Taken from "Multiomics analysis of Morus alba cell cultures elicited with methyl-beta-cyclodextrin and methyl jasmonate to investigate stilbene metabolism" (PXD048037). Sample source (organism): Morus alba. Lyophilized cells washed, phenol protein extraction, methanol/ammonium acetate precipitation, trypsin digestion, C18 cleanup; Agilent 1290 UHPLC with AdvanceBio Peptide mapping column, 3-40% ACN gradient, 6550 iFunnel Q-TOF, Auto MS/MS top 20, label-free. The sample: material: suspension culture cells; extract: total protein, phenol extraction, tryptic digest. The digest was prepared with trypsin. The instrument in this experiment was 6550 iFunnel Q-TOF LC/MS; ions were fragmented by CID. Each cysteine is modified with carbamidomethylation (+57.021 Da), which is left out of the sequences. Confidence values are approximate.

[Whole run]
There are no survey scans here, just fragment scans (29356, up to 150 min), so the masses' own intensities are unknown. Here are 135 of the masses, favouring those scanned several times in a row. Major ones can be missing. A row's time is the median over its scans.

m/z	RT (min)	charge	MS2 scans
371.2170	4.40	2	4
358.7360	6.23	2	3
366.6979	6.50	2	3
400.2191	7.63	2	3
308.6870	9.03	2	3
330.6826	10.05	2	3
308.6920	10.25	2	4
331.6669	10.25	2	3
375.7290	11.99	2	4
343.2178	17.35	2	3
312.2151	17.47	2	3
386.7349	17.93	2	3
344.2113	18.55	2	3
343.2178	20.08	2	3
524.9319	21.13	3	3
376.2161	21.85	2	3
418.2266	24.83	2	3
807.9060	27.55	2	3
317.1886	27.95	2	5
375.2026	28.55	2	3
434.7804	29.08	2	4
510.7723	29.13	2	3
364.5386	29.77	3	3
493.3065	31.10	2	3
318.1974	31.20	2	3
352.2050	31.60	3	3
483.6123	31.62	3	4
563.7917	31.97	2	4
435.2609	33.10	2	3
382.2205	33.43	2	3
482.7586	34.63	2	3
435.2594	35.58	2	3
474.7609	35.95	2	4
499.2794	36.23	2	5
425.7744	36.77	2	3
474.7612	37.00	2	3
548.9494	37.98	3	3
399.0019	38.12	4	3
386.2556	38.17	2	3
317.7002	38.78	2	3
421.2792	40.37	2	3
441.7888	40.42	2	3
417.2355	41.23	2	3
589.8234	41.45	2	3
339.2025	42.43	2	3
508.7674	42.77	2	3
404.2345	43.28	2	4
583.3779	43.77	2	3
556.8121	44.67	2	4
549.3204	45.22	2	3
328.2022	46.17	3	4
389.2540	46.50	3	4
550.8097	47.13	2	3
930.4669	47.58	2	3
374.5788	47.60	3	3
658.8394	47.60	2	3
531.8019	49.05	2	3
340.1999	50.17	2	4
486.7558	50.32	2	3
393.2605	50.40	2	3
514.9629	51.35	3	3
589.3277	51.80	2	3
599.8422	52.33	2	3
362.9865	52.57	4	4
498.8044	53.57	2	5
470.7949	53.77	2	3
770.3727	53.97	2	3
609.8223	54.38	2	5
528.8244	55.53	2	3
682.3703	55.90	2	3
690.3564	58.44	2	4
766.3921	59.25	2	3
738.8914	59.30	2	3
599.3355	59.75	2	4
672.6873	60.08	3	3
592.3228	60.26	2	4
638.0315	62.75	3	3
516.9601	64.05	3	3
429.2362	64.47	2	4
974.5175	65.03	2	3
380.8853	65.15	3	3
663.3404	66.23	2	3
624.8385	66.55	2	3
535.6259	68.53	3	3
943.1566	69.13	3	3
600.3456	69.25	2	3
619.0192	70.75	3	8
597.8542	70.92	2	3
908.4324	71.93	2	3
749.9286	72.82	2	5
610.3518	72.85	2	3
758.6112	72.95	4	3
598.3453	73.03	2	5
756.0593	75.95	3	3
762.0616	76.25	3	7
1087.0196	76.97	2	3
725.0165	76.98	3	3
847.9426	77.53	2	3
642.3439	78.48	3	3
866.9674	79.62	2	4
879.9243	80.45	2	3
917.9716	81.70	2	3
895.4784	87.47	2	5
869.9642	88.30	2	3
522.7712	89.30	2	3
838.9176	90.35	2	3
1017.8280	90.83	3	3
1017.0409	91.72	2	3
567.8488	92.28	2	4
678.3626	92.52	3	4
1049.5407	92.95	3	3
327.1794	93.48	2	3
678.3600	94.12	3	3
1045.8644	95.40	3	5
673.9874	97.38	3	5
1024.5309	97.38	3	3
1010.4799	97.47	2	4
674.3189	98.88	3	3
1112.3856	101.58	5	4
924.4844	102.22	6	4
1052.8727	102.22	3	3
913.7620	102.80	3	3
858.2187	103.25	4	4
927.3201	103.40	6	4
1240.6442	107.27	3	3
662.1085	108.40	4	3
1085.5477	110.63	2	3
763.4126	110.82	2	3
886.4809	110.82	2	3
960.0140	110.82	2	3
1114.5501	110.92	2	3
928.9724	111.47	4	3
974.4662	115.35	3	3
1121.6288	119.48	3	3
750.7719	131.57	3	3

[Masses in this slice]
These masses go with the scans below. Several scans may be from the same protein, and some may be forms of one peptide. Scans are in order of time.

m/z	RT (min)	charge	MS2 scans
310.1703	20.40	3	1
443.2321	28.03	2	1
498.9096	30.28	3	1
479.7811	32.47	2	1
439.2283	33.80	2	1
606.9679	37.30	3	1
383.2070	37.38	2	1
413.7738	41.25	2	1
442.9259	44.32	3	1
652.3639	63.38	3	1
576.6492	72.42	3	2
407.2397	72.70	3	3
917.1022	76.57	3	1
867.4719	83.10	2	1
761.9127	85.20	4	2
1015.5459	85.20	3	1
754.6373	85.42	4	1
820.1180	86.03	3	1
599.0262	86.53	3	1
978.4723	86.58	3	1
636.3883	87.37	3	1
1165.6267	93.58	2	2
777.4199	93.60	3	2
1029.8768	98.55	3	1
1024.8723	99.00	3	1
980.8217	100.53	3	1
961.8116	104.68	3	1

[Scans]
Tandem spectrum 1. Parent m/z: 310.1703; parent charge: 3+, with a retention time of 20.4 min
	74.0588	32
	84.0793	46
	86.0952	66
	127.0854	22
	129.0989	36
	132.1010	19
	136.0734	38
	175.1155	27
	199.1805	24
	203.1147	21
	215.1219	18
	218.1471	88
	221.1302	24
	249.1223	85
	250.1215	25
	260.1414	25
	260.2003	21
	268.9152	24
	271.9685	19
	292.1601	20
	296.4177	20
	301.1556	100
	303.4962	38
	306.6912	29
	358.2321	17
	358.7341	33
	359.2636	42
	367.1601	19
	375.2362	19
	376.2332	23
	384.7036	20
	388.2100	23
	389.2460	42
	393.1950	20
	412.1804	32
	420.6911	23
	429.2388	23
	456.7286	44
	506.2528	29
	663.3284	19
Fragment annotation: 218.1471 y2, 249.1223 b2, 84.0793 immonium K-NH3, 389.2460 y3, 136.0734 immonium Y, 129.0989 y1-H2O, 74.0588 y1(2+), 412.1804 b3, 221.1302 a2, 429.2388 y4-NH3, 663.3284 y6-NH3, 215.1219 y4-NH3(2+)
Interpretation: TFYAGK(carb)AK
Estimated confidence: high
Source protein: Malate dehydrogenase (L484_018688, W9S9W9, Morus notabilis)

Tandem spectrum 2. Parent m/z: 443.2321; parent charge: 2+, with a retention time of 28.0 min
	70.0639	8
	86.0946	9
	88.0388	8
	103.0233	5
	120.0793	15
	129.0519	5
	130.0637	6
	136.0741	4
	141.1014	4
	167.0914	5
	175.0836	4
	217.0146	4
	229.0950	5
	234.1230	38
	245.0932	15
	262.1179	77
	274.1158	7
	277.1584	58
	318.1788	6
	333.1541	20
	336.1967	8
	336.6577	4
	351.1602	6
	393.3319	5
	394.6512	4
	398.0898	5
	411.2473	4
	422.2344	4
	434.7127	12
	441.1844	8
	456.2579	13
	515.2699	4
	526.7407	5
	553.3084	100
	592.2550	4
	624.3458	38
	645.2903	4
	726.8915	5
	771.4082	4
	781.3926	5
Fragment annotation: 553.3084 y5, 262.1179 b2, 277.1584 y5(2+), 234.1230 a2, 624.3458 y6, 333.1541 b3, 245.0932 b2-NH3, 120.0793 immonium F, 456.2579 y4, 434.7127 precursor-NH3(2+), 70.0639 immonium P, 771.4082 y7
Interpretation: NFAPPSPR
Estimated confidence: very high
Source protein: MORF/ORRM1/DAG-like MORF domain-containing protein (L484_003751, W9ST80, Morus notabilis)

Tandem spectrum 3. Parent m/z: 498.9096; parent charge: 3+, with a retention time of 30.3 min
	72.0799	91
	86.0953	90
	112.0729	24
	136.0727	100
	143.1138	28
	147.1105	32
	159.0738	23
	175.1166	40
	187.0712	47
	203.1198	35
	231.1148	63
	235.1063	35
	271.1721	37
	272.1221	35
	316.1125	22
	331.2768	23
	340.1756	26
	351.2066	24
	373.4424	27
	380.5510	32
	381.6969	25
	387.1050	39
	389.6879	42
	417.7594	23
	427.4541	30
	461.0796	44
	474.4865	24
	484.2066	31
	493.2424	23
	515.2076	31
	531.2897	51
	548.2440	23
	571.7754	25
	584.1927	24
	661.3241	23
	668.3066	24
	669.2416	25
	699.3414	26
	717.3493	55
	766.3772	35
Fragment annotation: 72.0799 immonium V, 86.0953 immonium L/I, 717.3493 y6, 531.2897 y4, 389.6879 b7(2+), 175.1166 y1, 271.1721 y2-NH3, 699.3414 y6-H2O, 493.2424 precursor-NH3(3+), 316.1125 GEE internal
Interpretation: SEVK(carb)GYAGEENIR
Estimated confidence: very low
Runners-up: (carb)-SEVKGYAGEENIR, very low
Source protein: Malate dehydrogenase (L484_018688, W9S9W9, Morus notabilis), if the peptide is right

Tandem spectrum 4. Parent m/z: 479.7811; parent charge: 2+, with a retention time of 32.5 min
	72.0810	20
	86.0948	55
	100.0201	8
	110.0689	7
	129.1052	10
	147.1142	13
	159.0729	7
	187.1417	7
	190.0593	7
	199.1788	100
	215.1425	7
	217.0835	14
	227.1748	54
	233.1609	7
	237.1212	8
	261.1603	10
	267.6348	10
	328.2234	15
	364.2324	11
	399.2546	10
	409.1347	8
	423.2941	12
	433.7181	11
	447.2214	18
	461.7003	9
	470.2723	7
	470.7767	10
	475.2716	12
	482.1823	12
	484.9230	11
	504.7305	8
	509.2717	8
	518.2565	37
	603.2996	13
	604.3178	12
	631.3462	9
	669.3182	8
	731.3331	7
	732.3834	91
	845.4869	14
Fragment annotation: 199.1788 a2, 732.3834 y7, 86.0948 immonium L/I, 227.1748 b2, 518.2565 y5, 447.2214 y4, 328.2234 b3, 845.4869 y8, 147.1142 y1, 423.2941 b4-H2O, 261.1603 y2, 470.7767 precursor-H2O(2+), 631.3462 y6
Interpretation: IITLAGENK
Estimated confidence: very high
Source protein: Uncharacterized protein (L484_023460, W9RNX6, Morus notabilis)

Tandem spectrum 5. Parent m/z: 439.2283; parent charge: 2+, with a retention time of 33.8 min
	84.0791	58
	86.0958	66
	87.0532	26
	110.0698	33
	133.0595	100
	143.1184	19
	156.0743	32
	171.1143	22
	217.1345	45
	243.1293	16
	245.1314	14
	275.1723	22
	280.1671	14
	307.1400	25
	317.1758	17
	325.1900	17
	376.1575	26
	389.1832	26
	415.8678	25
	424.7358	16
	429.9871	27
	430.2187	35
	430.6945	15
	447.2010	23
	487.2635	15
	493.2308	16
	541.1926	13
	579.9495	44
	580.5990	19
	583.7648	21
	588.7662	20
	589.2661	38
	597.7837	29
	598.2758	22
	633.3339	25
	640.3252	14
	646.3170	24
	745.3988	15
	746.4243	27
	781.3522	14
Fragment annotation: no assignments
Interpretation: not identified

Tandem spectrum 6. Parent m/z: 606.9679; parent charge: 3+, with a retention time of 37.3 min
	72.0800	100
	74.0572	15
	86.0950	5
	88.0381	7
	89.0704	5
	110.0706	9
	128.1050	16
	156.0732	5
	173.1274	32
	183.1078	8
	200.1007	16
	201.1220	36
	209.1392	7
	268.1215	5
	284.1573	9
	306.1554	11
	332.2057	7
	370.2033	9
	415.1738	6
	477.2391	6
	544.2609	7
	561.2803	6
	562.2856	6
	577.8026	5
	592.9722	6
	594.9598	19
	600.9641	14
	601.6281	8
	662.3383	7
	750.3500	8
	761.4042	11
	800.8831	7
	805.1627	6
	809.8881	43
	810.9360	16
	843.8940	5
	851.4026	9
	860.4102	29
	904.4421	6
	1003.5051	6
Fragment annotation: no assignments
Interpretation: unassigned

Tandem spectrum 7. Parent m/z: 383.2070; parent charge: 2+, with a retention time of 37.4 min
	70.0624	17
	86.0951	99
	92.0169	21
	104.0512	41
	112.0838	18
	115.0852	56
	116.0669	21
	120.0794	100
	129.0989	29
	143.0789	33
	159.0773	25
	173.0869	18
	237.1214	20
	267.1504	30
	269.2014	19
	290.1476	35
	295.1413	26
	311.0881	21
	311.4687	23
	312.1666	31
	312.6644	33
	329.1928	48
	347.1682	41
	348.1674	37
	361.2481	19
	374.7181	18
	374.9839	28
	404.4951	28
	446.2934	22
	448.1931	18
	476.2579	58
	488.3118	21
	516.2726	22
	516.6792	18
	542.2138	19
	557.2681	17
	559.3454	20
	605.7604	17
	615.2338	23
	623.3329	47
Fragment annotation: 120.0794 immonium F, 476.2579 y4, 115.0852 a2, 329.1928 y3, 623.3329 y5, 290.1476 b3, 143.0789 b2, 312.1666 y5(2+), 70.0624 immonium P
Interpretation: AAFFPGR
Estimated confidence: moderate
Source protein: RNA polymerase II subunit 5-mediating-like protein (L484_010330, W9QYL8, Morus notabilis), if the peptide is right

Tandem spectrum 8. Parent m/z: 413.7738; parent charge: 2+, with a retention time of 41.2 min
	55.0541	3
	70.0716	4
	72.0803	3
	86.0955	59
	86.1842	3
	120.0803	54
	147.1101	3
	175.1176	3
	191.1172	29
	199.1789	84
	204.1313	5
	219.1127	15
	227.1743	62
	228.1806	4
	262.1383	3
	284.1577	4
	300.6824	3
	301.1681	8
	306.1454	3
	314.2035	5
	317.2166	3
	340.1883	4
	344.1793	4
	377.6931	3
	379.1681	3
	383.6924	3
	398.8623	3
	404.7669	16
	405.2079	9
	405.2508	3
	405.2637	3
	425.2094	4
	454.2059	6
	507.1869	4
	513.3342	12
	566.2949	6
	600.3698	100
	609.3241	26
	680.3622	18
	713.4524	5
Fragment annotation: 600.3698 y6, 199.1789 a2, 227.1743 b2, 86.0955 immonium L/I, 404.7669 precursor-H2O(2+), 513.3342 y5, 713.4524 y7, 204.1313 y2, 314.2035 b3, 284.1577 SPV internal, 72.0803 immonium V, 300.6824 y6(2+), 317.2166 y3, 147.1101 y1, 405.2637 precursor-NH3(2+)
Interpretation: LISPVIGK
Estimated confidence: very high
Source protein: Thioredoxin O1 (L484_009848, W9R4T1, Morus notabilis)

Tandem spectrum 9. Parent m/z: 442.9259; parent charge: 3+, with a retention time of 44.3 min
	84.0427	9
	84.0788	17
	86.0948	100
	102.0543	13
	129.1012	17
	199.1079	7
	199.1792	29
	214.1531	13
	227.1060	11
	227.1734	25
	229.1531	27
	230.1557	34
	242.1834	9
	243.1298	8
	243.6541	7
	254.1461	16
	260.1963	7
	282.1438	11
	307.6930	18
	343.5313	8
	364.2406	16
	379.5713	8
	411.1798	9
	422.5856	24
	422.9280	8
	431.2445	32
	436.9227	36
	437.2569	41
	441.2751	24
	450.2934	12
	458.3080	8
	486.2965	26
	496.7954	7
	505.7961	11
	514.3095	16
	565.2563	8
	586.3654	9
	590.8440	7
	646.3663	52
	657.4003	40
Fragment annotation: 86.0948 immonium L/I, 437.2569 precursor-NH3(3+), 657.4003 y5, 436.9227 precursor-H2O(3+), 486.2965 y4, 441.2751 y7-NH3(2+), 514.3095 y8(2+), 102.0543 a1, 227.1060 PE internal, 282.1438 b3-H2O, 505.7961 y8-NH3(2+), 411.1798 b4-H2O, 260.1963 y2, 243.6541 y4(2+), 199.1079 PE-CO internal, 590.8440 b10(2+)
Interpretation: EGLEKLK(carb)PELK
Estimated confidence: moderate
Runners-up: EGLEK(carb)LKPELK, very low
Source protein: Malate dehydrogenase (L484_018688, W9S9W9, Morus notabilis)

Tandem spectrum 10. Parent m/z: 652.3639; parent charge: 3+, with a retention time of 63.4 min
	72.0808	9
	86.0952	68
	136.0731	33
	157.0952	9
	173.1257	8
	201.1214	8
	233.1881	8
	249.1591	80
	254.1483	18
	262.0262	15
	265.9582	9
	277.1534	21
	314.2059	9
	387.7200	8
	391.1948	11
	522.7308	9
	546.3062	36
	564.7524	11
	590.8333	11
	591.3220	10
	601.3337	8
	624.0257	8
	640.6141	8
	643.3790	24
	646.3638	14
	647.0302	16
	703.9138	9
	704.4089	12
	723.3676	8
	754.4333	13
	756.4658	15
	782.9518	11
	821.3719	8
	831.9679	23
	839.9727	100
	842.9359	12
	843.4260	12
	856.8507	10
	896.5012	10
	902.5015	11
Fragment annotation: 839.9727 y15(2+), 249.1591 a2, 86.0952 immonium L/I, 136.0731 immonium Y, 277.1534 b2, 646.3638 precursor-H2O(3+), 754.4333 y13(2+), 704.4089 y12(2+) iso1, 590.8333 y10(2+), 391.1948 b3, 782.9518 y14(2+), 896.5012 y16(2+), 703.9138 y12(2+)
Interpretation: YINGTIIPRPPPIQYGR
Estimated confidence: high
Source protein: MORF/ORRM1/DAG-like MORF domain-containing protein (L484_003751, W9ST80, Morus notabilis)

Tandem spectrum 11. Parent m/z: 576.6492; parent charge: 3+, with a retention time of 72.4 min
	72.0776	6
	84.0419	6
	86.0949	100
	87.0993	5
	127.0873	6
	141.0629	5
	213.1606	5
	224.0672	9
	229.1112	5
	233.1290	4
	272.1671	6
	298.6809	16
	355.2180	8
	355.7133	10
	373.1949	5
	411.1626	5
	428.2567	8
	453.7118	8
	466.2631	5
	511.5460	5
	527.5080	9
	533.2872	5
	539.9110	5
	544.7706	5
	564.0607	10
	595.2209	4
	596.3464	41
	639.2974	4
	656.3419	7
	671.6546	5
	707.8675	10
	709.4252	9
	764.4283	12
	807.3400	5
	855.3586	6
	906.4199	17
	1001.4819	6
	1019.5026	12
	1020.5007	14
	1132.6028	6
Fragment annotation: 86.0949 immonium L/I, 596.3464 y6, 906.4199 b9, 298.6809 y6(2+), 1020.5007 b10 iso1, 764.4283 y15(2+), 1019.5026 b10, 707.8675 y14(2+), 709.4252 y7, 355.2180 y7(2+), 428.2567 y4, 1132.6028 b11, 72.0776 immonium V, 272.1671 y2, 1001.4819 b10-H2O, 807.3400 b8, 87.0993 immonium L/I iso1
Interpretation: EALEGADVVIIPAGVPR, carrying a sodium ion in place of a proton (+21.982 Da) at an undetermined site
Estimated confidence: low
Source protein: Malate dehydrogenase (L484_018688, W9S9W9, Morus notabilis), if the peptide is right

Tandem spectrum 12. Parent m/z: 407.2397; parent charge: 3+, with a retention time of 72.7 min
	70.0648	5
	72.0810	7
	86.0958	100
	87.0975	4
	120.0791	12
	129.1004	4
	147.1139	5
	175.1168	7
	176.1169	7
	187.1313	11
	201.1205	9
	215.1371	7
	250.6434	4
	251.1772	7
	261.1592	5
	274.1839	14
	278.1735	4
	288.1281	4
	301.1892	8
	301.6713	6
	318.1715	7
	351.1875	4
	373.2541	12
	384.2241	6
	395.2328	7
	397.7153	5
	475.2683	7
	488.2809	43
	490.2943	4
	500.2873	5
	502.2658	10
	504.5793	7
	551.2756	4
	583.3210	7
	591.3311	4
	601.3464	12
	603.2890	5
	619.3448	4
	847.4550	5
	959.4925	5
Fragment annotation: 86.0958 immonium L/I, 488.2809 y4, 274.1839 y2, 373.2541 y3, 120.0791 immonium F, 187.1313 y3(2+), 301.1892 y5(2+), 72.0810 immonium V, 175.1168 y1, 215.1371 TL internal, 261.1592 b2, 500.2873 b5-H2O, 847.4550 b8, 619.3448 b6, 87.0975 immonium L/I iso1
Interpretation: LFGVTTLDVVR
Estimated confidence: very high
Source protein: Malate dehydrogenase (L484_018688, W9S9W9, Morus notabilis)

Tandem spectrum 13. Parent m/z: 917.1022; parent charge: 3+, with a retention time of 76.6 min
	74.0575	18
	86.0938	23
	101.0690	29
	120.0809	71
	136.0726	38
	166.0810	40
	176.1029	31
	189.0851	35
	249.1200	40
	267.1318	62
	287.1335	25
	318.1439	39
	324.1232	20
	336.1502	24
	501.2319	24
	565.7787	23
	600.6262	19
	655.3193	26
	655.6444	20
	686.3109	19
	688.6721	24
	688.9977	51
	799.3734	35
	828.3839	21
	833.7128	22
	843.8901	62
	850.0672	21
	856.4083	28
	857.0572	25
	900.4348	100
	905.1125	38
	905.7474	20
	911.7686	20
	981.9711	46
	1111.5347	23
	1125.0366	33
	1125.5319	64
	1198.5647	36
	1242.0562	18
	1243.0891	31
Fragment annotation: 900.4348 b17(2+), 120.0809 immonium F, 1125.5319 b21(2+) iso1, 843.8901 b16(2+), 267.1318 y2, 981.9711 b18(2+), 249.1200 y2-H2O, 1198.5647 b22(2+), 189.0851 ST internal, 1125.0366 b21(2+), 101.0690 immonium Q, 287.1335 TGQ internal, 336.1502 y3-H2O, 501.2319 y4, 86.0938 immonium L/I, 1111.5347 y20-H2O(2+), 686.3109 y6
Interpretation: DHASVQINVGHLDENGIYTGQFSTF
Estimated confidence: high
Source protein: 40S ribosomal protein S21 (L484_023537, W9R6P8, Morus notabilis)

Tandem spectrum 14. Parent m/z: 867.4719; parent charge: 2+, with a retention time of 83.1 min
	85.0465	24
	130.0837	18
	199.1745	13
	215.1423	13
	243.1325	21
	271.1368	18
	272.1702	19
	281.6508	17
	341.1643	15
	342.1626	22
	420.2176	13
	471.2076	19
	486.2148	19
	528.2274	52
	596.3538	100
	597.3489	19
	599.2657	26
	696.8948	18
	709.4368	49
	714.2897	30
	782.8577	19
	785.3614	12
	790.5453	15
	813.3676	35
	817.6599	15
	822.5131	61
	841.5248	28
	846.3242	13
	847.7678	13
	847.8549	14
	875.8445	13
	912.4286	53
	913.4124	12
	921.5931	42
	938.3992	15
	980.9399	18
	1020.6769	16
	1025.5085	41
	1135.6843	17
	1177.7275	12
Fragment annotation: 596.3538 y6, 822.5131 y8, 912.4286 b9, 528.2274 b5, 709.4368 y7, 921.5931 y9, 1025.5085 b10, 813.3676 b8, 714.2897 b7, 599.2657 b6, 342.1626 b3, 243.1325 LE internal, 471.2076 b4, 272.1702 y2, 696.8948 y14(2+), 1135.6843 y11, 785.3614 a8
Interpretation: (fo)-EALEGADVVIIPAGVPR
Estimated confidence: high
Source protein: Malate dehydrogenase (L484_018688, W9S9W9, Morus notabilis)

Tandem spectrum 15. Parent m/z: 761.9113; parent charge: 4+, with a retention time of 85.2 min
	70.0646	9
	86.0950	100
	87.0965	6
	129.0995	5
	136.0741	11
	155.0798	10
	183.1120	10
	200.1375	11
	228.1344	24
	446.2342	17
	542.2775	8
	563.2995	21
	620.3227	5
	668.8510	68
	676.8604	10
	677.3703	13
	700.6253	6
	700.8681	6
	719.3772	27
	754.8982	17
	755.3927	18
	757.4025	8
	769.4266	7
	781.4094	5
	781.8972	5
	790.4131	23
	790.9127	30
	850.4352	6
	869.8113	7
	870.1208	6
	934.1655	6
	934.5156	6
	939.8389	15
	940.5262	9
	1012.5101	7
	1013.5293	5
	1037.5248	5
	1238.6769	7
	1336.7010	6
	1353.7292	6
Fragment annotation: 86.0950 immonium L/I, 668.8510 y13(2+), 790.9127 y16(2+) iso1, 719.3772 y14(2+), 228.1344 b2, 790.4131 y16(2+), 754.8982 y15(2+), 446.2342 y13(3+), 939.8389 y27(3+), 200.1375 a2, 136.0741 immonium Y, 155.0798 PG internal, 676.8604 b12(2+), 70.0646 immonium P, 757.4025 precursor-H2O(4+), 542.2775 y10(2+), 1012.5101 y9, 1336.7010 y13, 781.8972 y16-NH3(2+), 620.3227 y12(2+), 781.4094 y16-H2O(2+)
Interpretation: LNPLVSHLSLYDIAATPGVAADVSHINTR
Estimated confidence: high
Source protein: Malate dehydrogenase (L484_018688, W9S9W9, Morus notabilis)

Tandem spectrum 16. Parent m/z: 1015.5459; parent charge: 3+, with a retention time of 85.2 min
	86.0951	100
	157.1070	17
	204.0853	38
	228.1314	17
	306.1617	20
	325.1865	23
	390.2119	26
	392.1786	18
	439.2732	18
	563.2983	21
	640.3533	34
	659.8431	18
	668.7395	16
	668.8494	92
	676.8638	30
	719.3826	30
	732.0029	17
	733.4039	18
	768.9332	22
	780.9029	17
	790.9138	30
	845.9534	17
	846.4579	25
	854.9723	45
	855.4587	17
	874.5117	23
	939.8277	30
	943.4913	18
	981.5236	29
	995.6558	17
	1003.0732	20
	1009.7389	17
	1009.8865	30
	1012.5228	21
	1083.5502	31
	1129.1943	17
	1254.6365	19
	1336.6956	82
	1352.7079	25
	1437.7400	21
Same neutral mass as scan 15, at another charge and at about the same time. Shared peaks include that scan's b2, b12(2+), y9, y13, y13(2+), y14(2+) and y27(3+).
Fragment annotation: 86.0951 immonium L/I, 668.8494 y13(2+), 1336.6956 y13, 854.9723 b16(2+), 640.3533 y5, 1083.5502 y10, 719.3826 y14(2+), 1009.8865 precursor-NH3(3+), 939.8277 y27(3+), 676.8638 b12(2+), 981.5236 b19(2+), 390.2119 y3, 1352.7079 b12, 846.4579 b16-NH3(2+), 874.5117 b8, 325.1865 b3, 768.9332 b14(2+), 1437.7400 y14, 1012.5228 y9, 1254.6365 y24(2+), 733.4039 b13(2+), 392.1786 LYD internal, 659.8431 y13-H2O(2+), 845.9534 b16-H2O(2+), 228.1314 b2, 157.1070 y1-H2O
Interpretation: LNPLVSHLSLYDIAATPGVAADVSHINTR
Estimated confidence: high
Source protein: Malate dehydrogenase (L484_018688, W9S9W9, Morus notabilis)

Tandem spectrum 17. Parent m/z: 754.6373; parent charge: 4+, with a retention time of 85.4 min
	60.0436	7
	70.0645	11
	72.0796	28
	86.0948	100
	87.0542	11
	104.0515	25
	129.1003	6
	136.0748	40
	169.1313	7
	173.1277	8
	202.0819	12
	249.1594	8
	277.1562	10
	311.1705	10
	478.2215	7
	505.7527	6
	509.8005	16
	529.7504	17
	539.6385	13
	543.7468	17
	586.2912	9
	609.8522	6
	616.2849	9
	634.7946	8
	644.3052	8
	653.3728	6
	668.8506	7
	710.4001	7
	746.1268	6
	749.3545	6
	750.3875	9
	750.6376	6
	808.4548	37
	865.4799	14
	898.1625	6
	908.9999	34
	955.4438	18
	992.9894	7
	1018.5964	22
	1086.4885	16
Fragment annotation: 86.0948 immonium L/I, 136.0748 immonium Y, 808.4548 y7, 908.9999 y17(2+), 72.0796 immonium V, 104.0515 immonium M, 1018.5964 y9, 955.4438 b8, 543.7468 b9(2+), 509.8005 y9(2+), 1086.4885 b9, 865.4799 y16(2+), 202.0819 SN internal, 70.0645 immonium P, 87.0542 immonium N, 311.1705 NPV internal, 750.3875 precursor-NH3(4+), 634.7946 b11-H2O(2+), 478.2215 b8(2+), 710.4001 y13(2+), 60.0436 immonium S, 898.1625 y25(3+), 653.3728 y12(2+), 750.6376 precursor-NH3(4+) iso1, 749.3545 b13(2+), 609.8522 y11(2+)
Interpretation: YCPHALVNMISNPVNSTVPIASEVFKK
Estimated confidence: high
Source protein: Malate dehydrogenase (L484_018688, W9S9W9, Morus notabilis)

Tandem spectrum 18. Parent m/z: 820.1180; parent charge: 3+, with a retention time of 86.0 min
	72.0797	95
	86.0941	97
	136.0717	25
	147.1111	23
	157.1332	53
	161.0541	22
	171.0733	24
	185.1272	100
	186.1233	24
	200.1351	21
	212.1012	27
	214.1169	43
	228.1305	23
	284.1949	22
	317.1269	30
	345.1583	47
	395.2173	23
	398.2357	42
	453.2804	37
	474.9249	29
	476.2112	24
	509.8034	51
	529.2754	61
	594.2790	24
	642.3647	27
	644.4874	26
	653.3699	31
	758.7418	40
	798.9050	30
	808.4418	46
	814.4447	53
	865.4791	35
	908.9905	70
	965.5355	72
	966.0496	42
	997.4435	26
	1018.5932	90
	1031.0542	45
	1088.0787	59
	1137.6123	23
Compared with scan 17, this peptide measures about 557.19 Da lighter. The peaks in common include that scan's y7, y9, y9(2+), y12(2+), y16(2+) and y17(2+).
Fragment annotation: 185.1272 b2, 86.0941 immonium L/I, 72.0797 immonium V, 1018.5932 y9, 965.5355 y18(2+), 908.9905 y17(2+), 529.2754 b5, 1088.0787 y20(2+), 157.1332 a2, 814.4447 precursor-NH3(3+), 509.8034 y9(2+), 345.1583 VNM internal, 808.4418 y7, 1031.0542 y19(2+), 214.1169 VN internal, 398.2357 b4, 758.7418 y21(3+), 865.4791 y16(2+), 653.3699 y12(2+), 212.1012 NP internal, 642.3647 b6, 186.1233 VN-CO internal, 1137.6123 y21(2+), 147.1111 y1, 284.1949 b3
Interpretation: ALVNMISNPVNSTVPIASEVFKK
Estimated confidence: high
Source protein: Malate dehydrogenase (L484_018688, W9S9W9, Morus notabilis)

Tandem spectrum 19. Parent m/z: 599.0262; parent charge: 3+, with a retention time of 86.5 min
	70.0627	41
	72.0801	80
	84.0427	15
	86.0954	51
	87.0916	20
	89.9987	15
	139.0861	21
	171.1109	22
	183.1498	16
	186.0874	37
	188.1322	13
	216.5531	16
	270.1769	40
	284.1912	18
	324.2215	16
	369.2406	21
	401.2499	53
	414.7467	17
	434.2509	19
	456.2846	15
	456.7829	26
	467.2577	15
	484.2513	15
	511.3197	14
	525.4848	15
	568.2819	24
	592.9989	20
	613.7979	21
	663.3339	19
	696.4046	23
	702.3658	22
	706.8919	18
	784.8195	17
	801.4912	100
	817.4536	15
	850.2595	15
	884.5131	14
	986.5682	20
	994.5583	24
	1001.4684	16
Fragment annotation: 801.4912 y7, 72.0801 immonium V, 401.2499 y7(2+), 86.0954 immonium L/I, 70.0627 immonium P, 270.1769 b3, 186.0874 GQ internal, 994.5583 b12, 696.4046 b9, 171.1109 b2, 986.5682 y9, 706.8919 y15(2+), 84.0427 immonium Q-NH3, 511.3197 b6
Interpretation: VAVLGAAGGIGQPLALLM(ox)K
Estimated confidence: high
Source protein: Malate dehydrogenase (L484_018688, W9S9W9, Morus notabilis)

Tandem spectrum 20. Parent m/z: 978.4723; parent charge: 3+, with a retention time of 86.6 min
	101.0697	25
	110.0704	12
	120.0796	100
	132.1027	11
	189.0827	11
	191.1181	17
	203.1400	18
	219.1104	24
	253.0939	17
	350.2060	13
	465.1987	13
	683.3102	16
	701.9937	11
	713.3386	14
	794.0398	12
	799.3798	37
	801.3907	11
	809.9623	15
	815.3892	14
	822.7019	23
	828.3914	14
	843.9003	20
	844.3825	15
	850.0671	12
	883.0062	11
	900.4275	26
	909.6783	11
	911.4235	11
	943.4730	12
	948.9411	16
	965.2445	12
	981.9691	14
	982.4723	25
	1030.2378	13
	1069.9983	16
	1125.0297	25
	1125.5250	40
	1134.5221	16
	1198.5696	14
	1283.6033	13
Compared with scan 13, this peptide measures about 184.11 Da heavier. Recurring here: that scan's b16(2+), b17(2+), b18(2+), b21(2+) and b22(2+).
Fragment annotation: 120.0796 immonium F, 1125.5250 b21(2+) iso1, 900.4275 b17(2+), 101.0697 immonium Q, 982.4723 b18(2+) iso1, 1125.0297 b21(2+), 843.9003 b16(2+), 203.1400 y2, 253.0939 b2, 1198.5696 b22(2+), 815.3892 b15(2+), 981.9691 b18(2+), 350.2060 y3, 1283.6033 b24-H2O(2+), 110.0704 immonium H, 132.1027 y1
Interpretation: DHASVQINVGHLDENGIYTGQFSTFAL
Estimated confidence: high
Source protein: 40S ribosomal protein S21 (L484_023537, W9R6P8, Morus notabilis)

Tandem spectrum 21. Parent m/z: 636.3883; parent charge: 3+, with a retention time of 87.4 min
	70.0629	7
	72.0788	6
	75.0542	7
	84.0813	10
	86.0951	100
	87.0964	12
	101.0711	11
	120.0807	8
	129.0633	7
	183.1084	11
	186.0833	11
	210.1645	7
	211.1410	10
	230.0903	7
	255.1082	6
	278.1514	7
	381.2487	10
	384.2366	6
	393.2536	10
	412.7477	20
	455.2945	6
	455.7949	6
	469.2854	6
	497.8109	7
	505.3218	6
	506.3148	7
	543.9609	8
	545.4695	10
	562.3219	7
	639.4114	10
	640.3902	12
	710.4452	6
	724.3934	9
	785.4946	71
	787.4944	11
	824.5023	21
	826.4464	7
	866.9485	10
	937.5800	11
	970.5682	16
Fragment annotation: 86.0951 immonium L/I, 785.4946 y7, 824.5023 b10, 412.7477 b10(2+), 970.5682 y9, 101.0711 immonium Q, 937.5800 b11, 211.1410 b2-NH3, 639.4114 b7, 393.2536 y7(2+), 84.0813 immonium K-NH3, 381.2487 b4-NH3, 497.8109 b12(2+), 562.3219 y11-NH3(2+), 70.0629 immonium P, 278.1514 y2, 129.0633 GA internal, 710.4452 b8, 72.0788 immonium V, 384.2366 b9(2+), 469.2854 b11(2+)
Interpretation: KVAVLGAAGGIGQPLALLMK
Estimated confidence: high
Source protein: Malate dehydrogenase (L484_018688, W9S9W9, Morus notabilis)

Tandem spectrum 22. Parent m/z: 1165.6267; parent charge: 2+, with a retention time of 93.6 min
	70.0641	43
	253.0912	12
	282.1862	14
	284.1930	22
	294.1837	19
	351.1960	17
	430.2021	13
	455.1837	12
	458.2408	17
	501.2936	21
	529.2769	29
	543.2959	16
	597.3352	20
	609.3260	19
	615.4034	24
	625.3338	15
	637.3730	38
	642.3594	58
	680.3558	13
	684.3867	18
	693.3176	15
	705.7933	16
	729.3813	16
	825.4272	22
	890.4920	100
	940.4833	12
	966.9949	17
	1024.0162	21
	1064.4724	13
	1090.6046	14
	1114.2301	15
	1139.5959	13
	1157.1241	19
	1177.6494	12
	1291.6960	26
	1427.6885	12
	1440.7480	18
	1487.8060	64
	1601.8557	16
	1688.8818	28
Compared with scan 18, the neutral mass is about 128.09 Da lighter. Recurring here: scan 18's b3, b5 and b6. Moved by the same mass, divided by the ion's charge: that scan's y7 to 680.3558 (y6 here), y9 to 890.4920 (y8 here), y19(2+) to 966.9949 (y18(2+) here), y20(2+) to 1024.0162 (y19(2+) here).
Fragment annotation: 890.4920 y8, 1487.8060 y14, 642.3594 b6, 70.0641 immonium P, 529.2769 b5, 1688.8818 y16, 1291.6960 y12, 825.4272 b8-H2O, 284.1930 b3, 1024.0162 y19(2+), 609.3260 y5, 1157.1241 precursor-NH3(2+), 294.1837 y2, 1440.7480 b14, 966.9949 y18(2+), 458.2408 LVNM internal, 729.3813 b7, 1601.8557 y15, 625.3338 b6-NH3, 1090.6046 y10, 680.3558 y6, 940.4833 b9, 1177.6494 y11
Interpretation: ALVNMISNPVNSTVPIASEVFK
Estimated confidence: very high
Source protein: Malate dehydrogenase (L484_018688, W9S9W9, Morus notabilis)

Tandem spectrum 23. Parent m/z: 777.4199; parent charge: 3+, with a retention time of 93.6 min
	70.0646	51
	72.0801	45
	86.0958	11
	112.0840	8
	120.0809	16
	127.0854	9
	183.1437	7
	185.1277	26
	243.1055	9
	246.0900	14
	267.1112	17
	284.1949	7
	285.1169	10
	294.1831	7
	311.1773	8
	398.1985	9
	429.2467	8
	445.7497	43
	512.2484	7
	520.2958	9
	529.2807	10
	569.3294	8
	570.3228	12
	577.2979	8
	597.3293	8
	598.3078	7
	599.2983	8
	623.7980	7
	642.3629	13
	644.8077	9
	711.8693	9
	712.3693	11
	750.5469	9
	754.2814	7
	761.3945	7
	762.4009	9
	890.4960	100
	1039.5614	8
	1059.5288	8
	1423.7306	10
The same neutral mass as scan 22, at another charge and at about the same time. Recurring here: scan 22's b3, b5, b6, y2 and y8.
Fragment annotation: 890.4960 y8, 70.0646 immonium P, 72.0801 immonium V, 445.7497 y8(2+), 185.1277 b2, 120.0809 immonium F, 246.0900 NM internal, 642.3629 b6, 712.3693 b7-NH3, 86.0958 immonium L/I, 529.2807 b5, 1423.7306 b14-NH3, 1039.5614 b10, 294.1831 y2, 284.1949 b3, 512.2484 b5-NH3
Interpretation: ALVNMISNPVNSTVPIASEVFK
Estimated confidence: high
Source protein: Malate dehydrogenase (L484_018688, W9S9W9, Morus notabilis)

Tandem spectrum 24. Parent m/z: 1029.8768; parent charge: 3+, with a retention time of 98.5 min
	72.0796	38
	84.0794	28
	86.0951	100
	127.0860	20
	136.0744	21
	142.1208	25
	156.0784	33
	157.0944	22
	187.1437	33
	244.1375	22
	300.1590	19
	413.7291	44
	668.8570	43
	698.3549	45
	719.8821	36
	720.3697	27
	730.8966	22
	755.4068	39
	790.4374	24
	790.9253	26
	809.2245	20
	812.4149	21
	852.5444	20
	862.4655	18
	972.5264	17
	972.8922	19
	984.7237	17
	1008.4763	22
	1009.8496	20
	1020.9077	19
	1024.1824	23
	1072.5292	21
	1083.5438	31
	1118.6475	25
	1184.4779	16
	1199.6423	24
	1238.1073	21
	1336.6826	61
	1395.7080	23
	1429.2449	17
Fragment annotation: no assignments
Interpretation: no peptide assigned

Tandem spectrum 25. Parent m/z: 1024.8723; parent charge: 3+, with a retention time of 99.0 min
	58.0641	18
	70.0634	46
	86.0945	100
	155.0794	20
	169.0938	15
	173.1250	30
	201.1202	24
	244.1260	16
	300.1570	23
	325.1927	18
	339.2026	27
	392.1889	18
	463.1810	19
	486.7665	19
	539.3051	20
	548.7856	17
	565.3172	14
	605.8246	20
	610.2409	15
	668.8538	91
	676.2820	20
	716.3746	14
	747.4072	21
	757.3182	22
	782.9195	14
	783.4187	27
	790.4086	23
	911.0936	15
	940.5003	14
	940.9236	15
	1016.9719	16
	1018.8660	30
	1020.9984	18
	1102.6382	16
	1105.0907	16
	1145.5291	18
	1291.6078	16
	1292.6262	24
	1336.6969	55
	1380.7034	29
Fragment annotation: 86.0945 immonium L/I, 668.8538 y13(2+), 1336.6969 y13, 70.0634 immonium P, 1018.8660 precursor-H2O(3+), 1380.7034 b12, 783.4187 b14(2+) iso1, 790.4086 y16(2+), 300.1570 DIA internal, 747.4072 b13(2+), 486.7665 b9-NH3(2+), 325.1927 b3, 1102.6382 b10, 782.9195 b14(2+)
Interpretation: LNPLVS(fo)HLSLYDIAATPGVAADVSHINTR
Estimated confidence: very low
Runners-up: LNPLVSHLS(fo)LYDIAATPGVAADVSHINTR, very low
Source protein: Malate dehydrogenase (L484_018688, W9S9W9, Morus notabilis), if the peptide is right

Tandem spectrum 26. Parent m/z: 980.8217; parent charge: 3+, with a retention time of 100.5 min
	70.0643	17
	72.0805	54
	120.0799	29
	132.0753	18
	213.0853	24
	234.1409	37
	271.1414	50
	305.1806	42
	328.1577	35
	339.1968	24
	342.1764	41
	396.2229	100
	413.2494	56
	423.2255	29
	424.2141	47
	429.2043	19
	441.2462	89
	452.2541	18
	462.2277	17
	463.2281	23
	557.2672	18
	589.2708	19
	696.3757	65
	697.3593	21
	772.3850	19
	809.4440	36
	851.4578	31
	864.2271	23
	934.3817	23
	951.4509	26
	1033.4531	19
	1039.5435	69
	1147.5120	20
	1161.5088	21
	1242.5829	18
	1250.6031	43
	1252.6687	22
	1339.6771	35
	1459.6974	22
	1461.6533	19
Fragment annotation: 396.2229 y7-H2O(2+), 441.2462 b5, 1039.5435 y9, 696.3757 y6, 413.2494 a5, 72.0805 immonium V, 271.1414 NGV internal, 424.2141 b5-NH3, 1250.6031 y22(2+), 305.1806 y3, 342.1764 b4, 234.1409 y2, 809.4440 y7, 1339.6771 y12, 851.4578 b9, 120.0799 immonium F, 213.0853 PD internal, 1252.6687 y11, 452.2541 y4, 70.0643 immonium P
Interpretation: GLNGVPDVVECSFVQSNVTELPFFASK
Estimated confidence: high
Source protein: Malate dehydrogenase (L484_018688, W9S9W9, Morus notabilis)

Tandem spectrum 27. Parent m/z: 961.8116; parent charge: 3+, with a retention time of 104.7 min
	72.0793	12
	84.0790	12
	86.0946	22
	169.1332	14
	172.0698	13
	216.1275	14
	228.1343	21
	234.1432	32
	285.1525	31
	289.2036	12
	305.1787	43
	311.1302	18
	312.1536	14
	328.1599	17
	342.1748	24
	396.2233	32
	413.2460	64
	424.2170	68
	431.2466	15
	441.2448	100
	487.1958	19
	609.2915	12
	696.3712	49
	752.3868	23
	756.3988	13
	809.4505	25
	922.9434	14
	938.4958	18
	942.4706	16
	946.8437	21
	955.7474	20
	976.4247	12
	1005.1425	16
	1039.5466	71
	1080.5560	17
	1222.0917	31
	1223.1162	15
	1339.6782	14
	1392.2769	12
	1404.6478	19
Relative to scan 26, this peptide measures about 57.03 Da lighter. Shared peaks include scan 26's y2, y3, y6, y7, y9 and y12. Shifted by that mass: that scan's b4 to 285.1525 (b3 here).
Fragment annotation: 1039.5466 y9, 696.3712 y6, 305.1787 y3, 396.2233 y7-H2O(2+), 234.1432 y2, 285.1525 b3, 809.4505 y7, 86.0946 immonium L/I, 228.1343 b2, 938.4958 y8, 312.1536 VPD internal, 1339.6782 y12, 72.0793 immonium V, 84.0790 immonium K-NH3
Interpretation: LNGVPDVVECSFVQSNVTELPFFASK
Estimated confidence: high
Source protein: Malate dehydrogenase (L484_018688, W9S9W9, Morus notabilis)

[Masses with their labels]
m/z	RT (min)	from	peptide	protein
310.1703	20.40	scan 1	TFYAGK(carb)AK	Malate dehydrogenase (W9S9W9)
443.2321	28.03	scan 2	NFAPPSPR	MORF/ORRM1/DAG-like MORF domain-containing protein (W9ST80)
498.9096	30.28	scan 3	SEVK(carb)GYAGEENIR (only a guess)	Malate dehydrogenase (W9S9W9), if the peptide is right
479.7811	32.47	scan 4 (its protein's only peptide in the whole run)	IITLAGENK	Uncharacterized protein (W9RNX6) (rests on one peptide)
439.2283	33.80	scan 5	not assigned	-
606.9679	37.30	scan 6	not assigned	-
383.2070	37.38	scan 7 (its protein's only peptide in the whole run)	AAFFPGR (uncertain)	RNA polymerase II subunit 5-mediating-like protein (W9QYL8), if the peptide is right (rests on one peptide)
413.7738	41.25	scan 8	LISPVIGK	Thioredoxin O1 (W9R4T1)
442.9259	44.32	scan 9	EGLEKLK(carb)PELK (site uncertain)	Malate dehydrogenase (W9S9W9)
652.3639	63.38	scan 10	YINGTIIPRPPPIQYGR	MORF/ORRM1/DAG-like MORF domain-containing protein (W9ST80)
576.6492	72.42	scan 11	EALEGADVVIIPAGVPR, carrying a sodium ion in place of a proton (+21.982 Da) at an undetermined site (only a guess)	Malate dehydrogenase (W9S9W9), if the peptide is right
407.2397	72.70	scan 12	LFGVTTLDVVR	Malate dehydrogenase (W9S9W9)
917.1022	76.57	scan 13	DHASVQINVGHLDENGIYTGQFSTF	40S ribosomal protein S21 (W9R6P8)
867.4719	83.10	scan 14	(fo)-EALEGADVVIIPAGVPR	Malate dehydrogenase (W9S9W9)
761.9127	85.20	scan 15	LNPLVSHLSLYDIAATPGVAADVSHINTR	Malate dehydrogenase (W9S9W9)
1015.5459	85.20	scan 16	LNPLVSHLSLYDIAATPGVAADVSHINTR	Malate dehydrogenase (W9S9W9)
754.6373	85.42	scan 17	YCPHALVNMISNPVNSTVPIASEVFKK	Malate dehydrogenase (W9S9W9)
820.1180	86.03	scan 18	ALVNMISNPVNSTVPIASEVFKK	Malate dehydrogenase (W9S9W9)
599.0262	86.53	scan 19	VAVLGAAGGIGQPLALLM(ox)K	Malate dehydrogenase (W9S9W9)
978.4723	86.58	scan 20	DHASVQINVGHLDENGIYTGQFSTFAL	40S ribosomal protein S21 (W9R6P8)
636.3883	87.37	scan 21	KVAVLGAAGGIGQPLALLMK	Malate dehydrogenase (W9S9W9)
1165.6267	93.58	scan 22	ALVNMISNPVNSTVPIASEVFK	Malate dehydrogenase (W9S9W9)
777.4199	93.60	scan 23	ALVNMISNPVNSTVPIASEVFK	Malate dehydrogenase (W9S9W9)
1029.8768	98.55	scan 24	not assigned	-
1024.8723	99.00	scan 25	LNPLVS(fo)HLSLYDIAATPGVAADVSHINTR (only a guess)	Malate dehydrogenase (W9S9W9), if the peptide is right
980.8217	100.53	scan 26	GLNGVPDVVECSFVQSNVTELPFFASK	Malate dehydrogenase (W9S9W9)
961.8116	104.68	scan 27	LNGVPDVVECSFVQSNVTELPFFASK	Malate dehydrogenase (W9S9W9)

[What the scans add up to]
- Scans 1, 9, 12, 14, 15, 16, 17, 18, 19, 21, 22, 23, 26 and 27: 12 peptides of Malate dehydrogenase (L484_018688, W9S9W9, Morus notabilis). These scans cover residues 38-86, 100-116, 143-169, 178-188, 191-198, 277-303 and 326-336 of its 349 residues. Scans 3, 11 and 25 may belong here too.
- Scans 2 and 10: 2 peptides of MORF/ORRM1/DAG-like MORF domain-containing protein (L484_003751, W9ST80, Morus notabilis). These scans cover residues 190-206 and 357-364 of its 461 residues.
- Scans 13 and 20: 2 peptides of 40S ribosomal protein S21 (L484_023537, W9R6P8, Morus notabilis). These scans cover residues 28-54 of its 82 residues.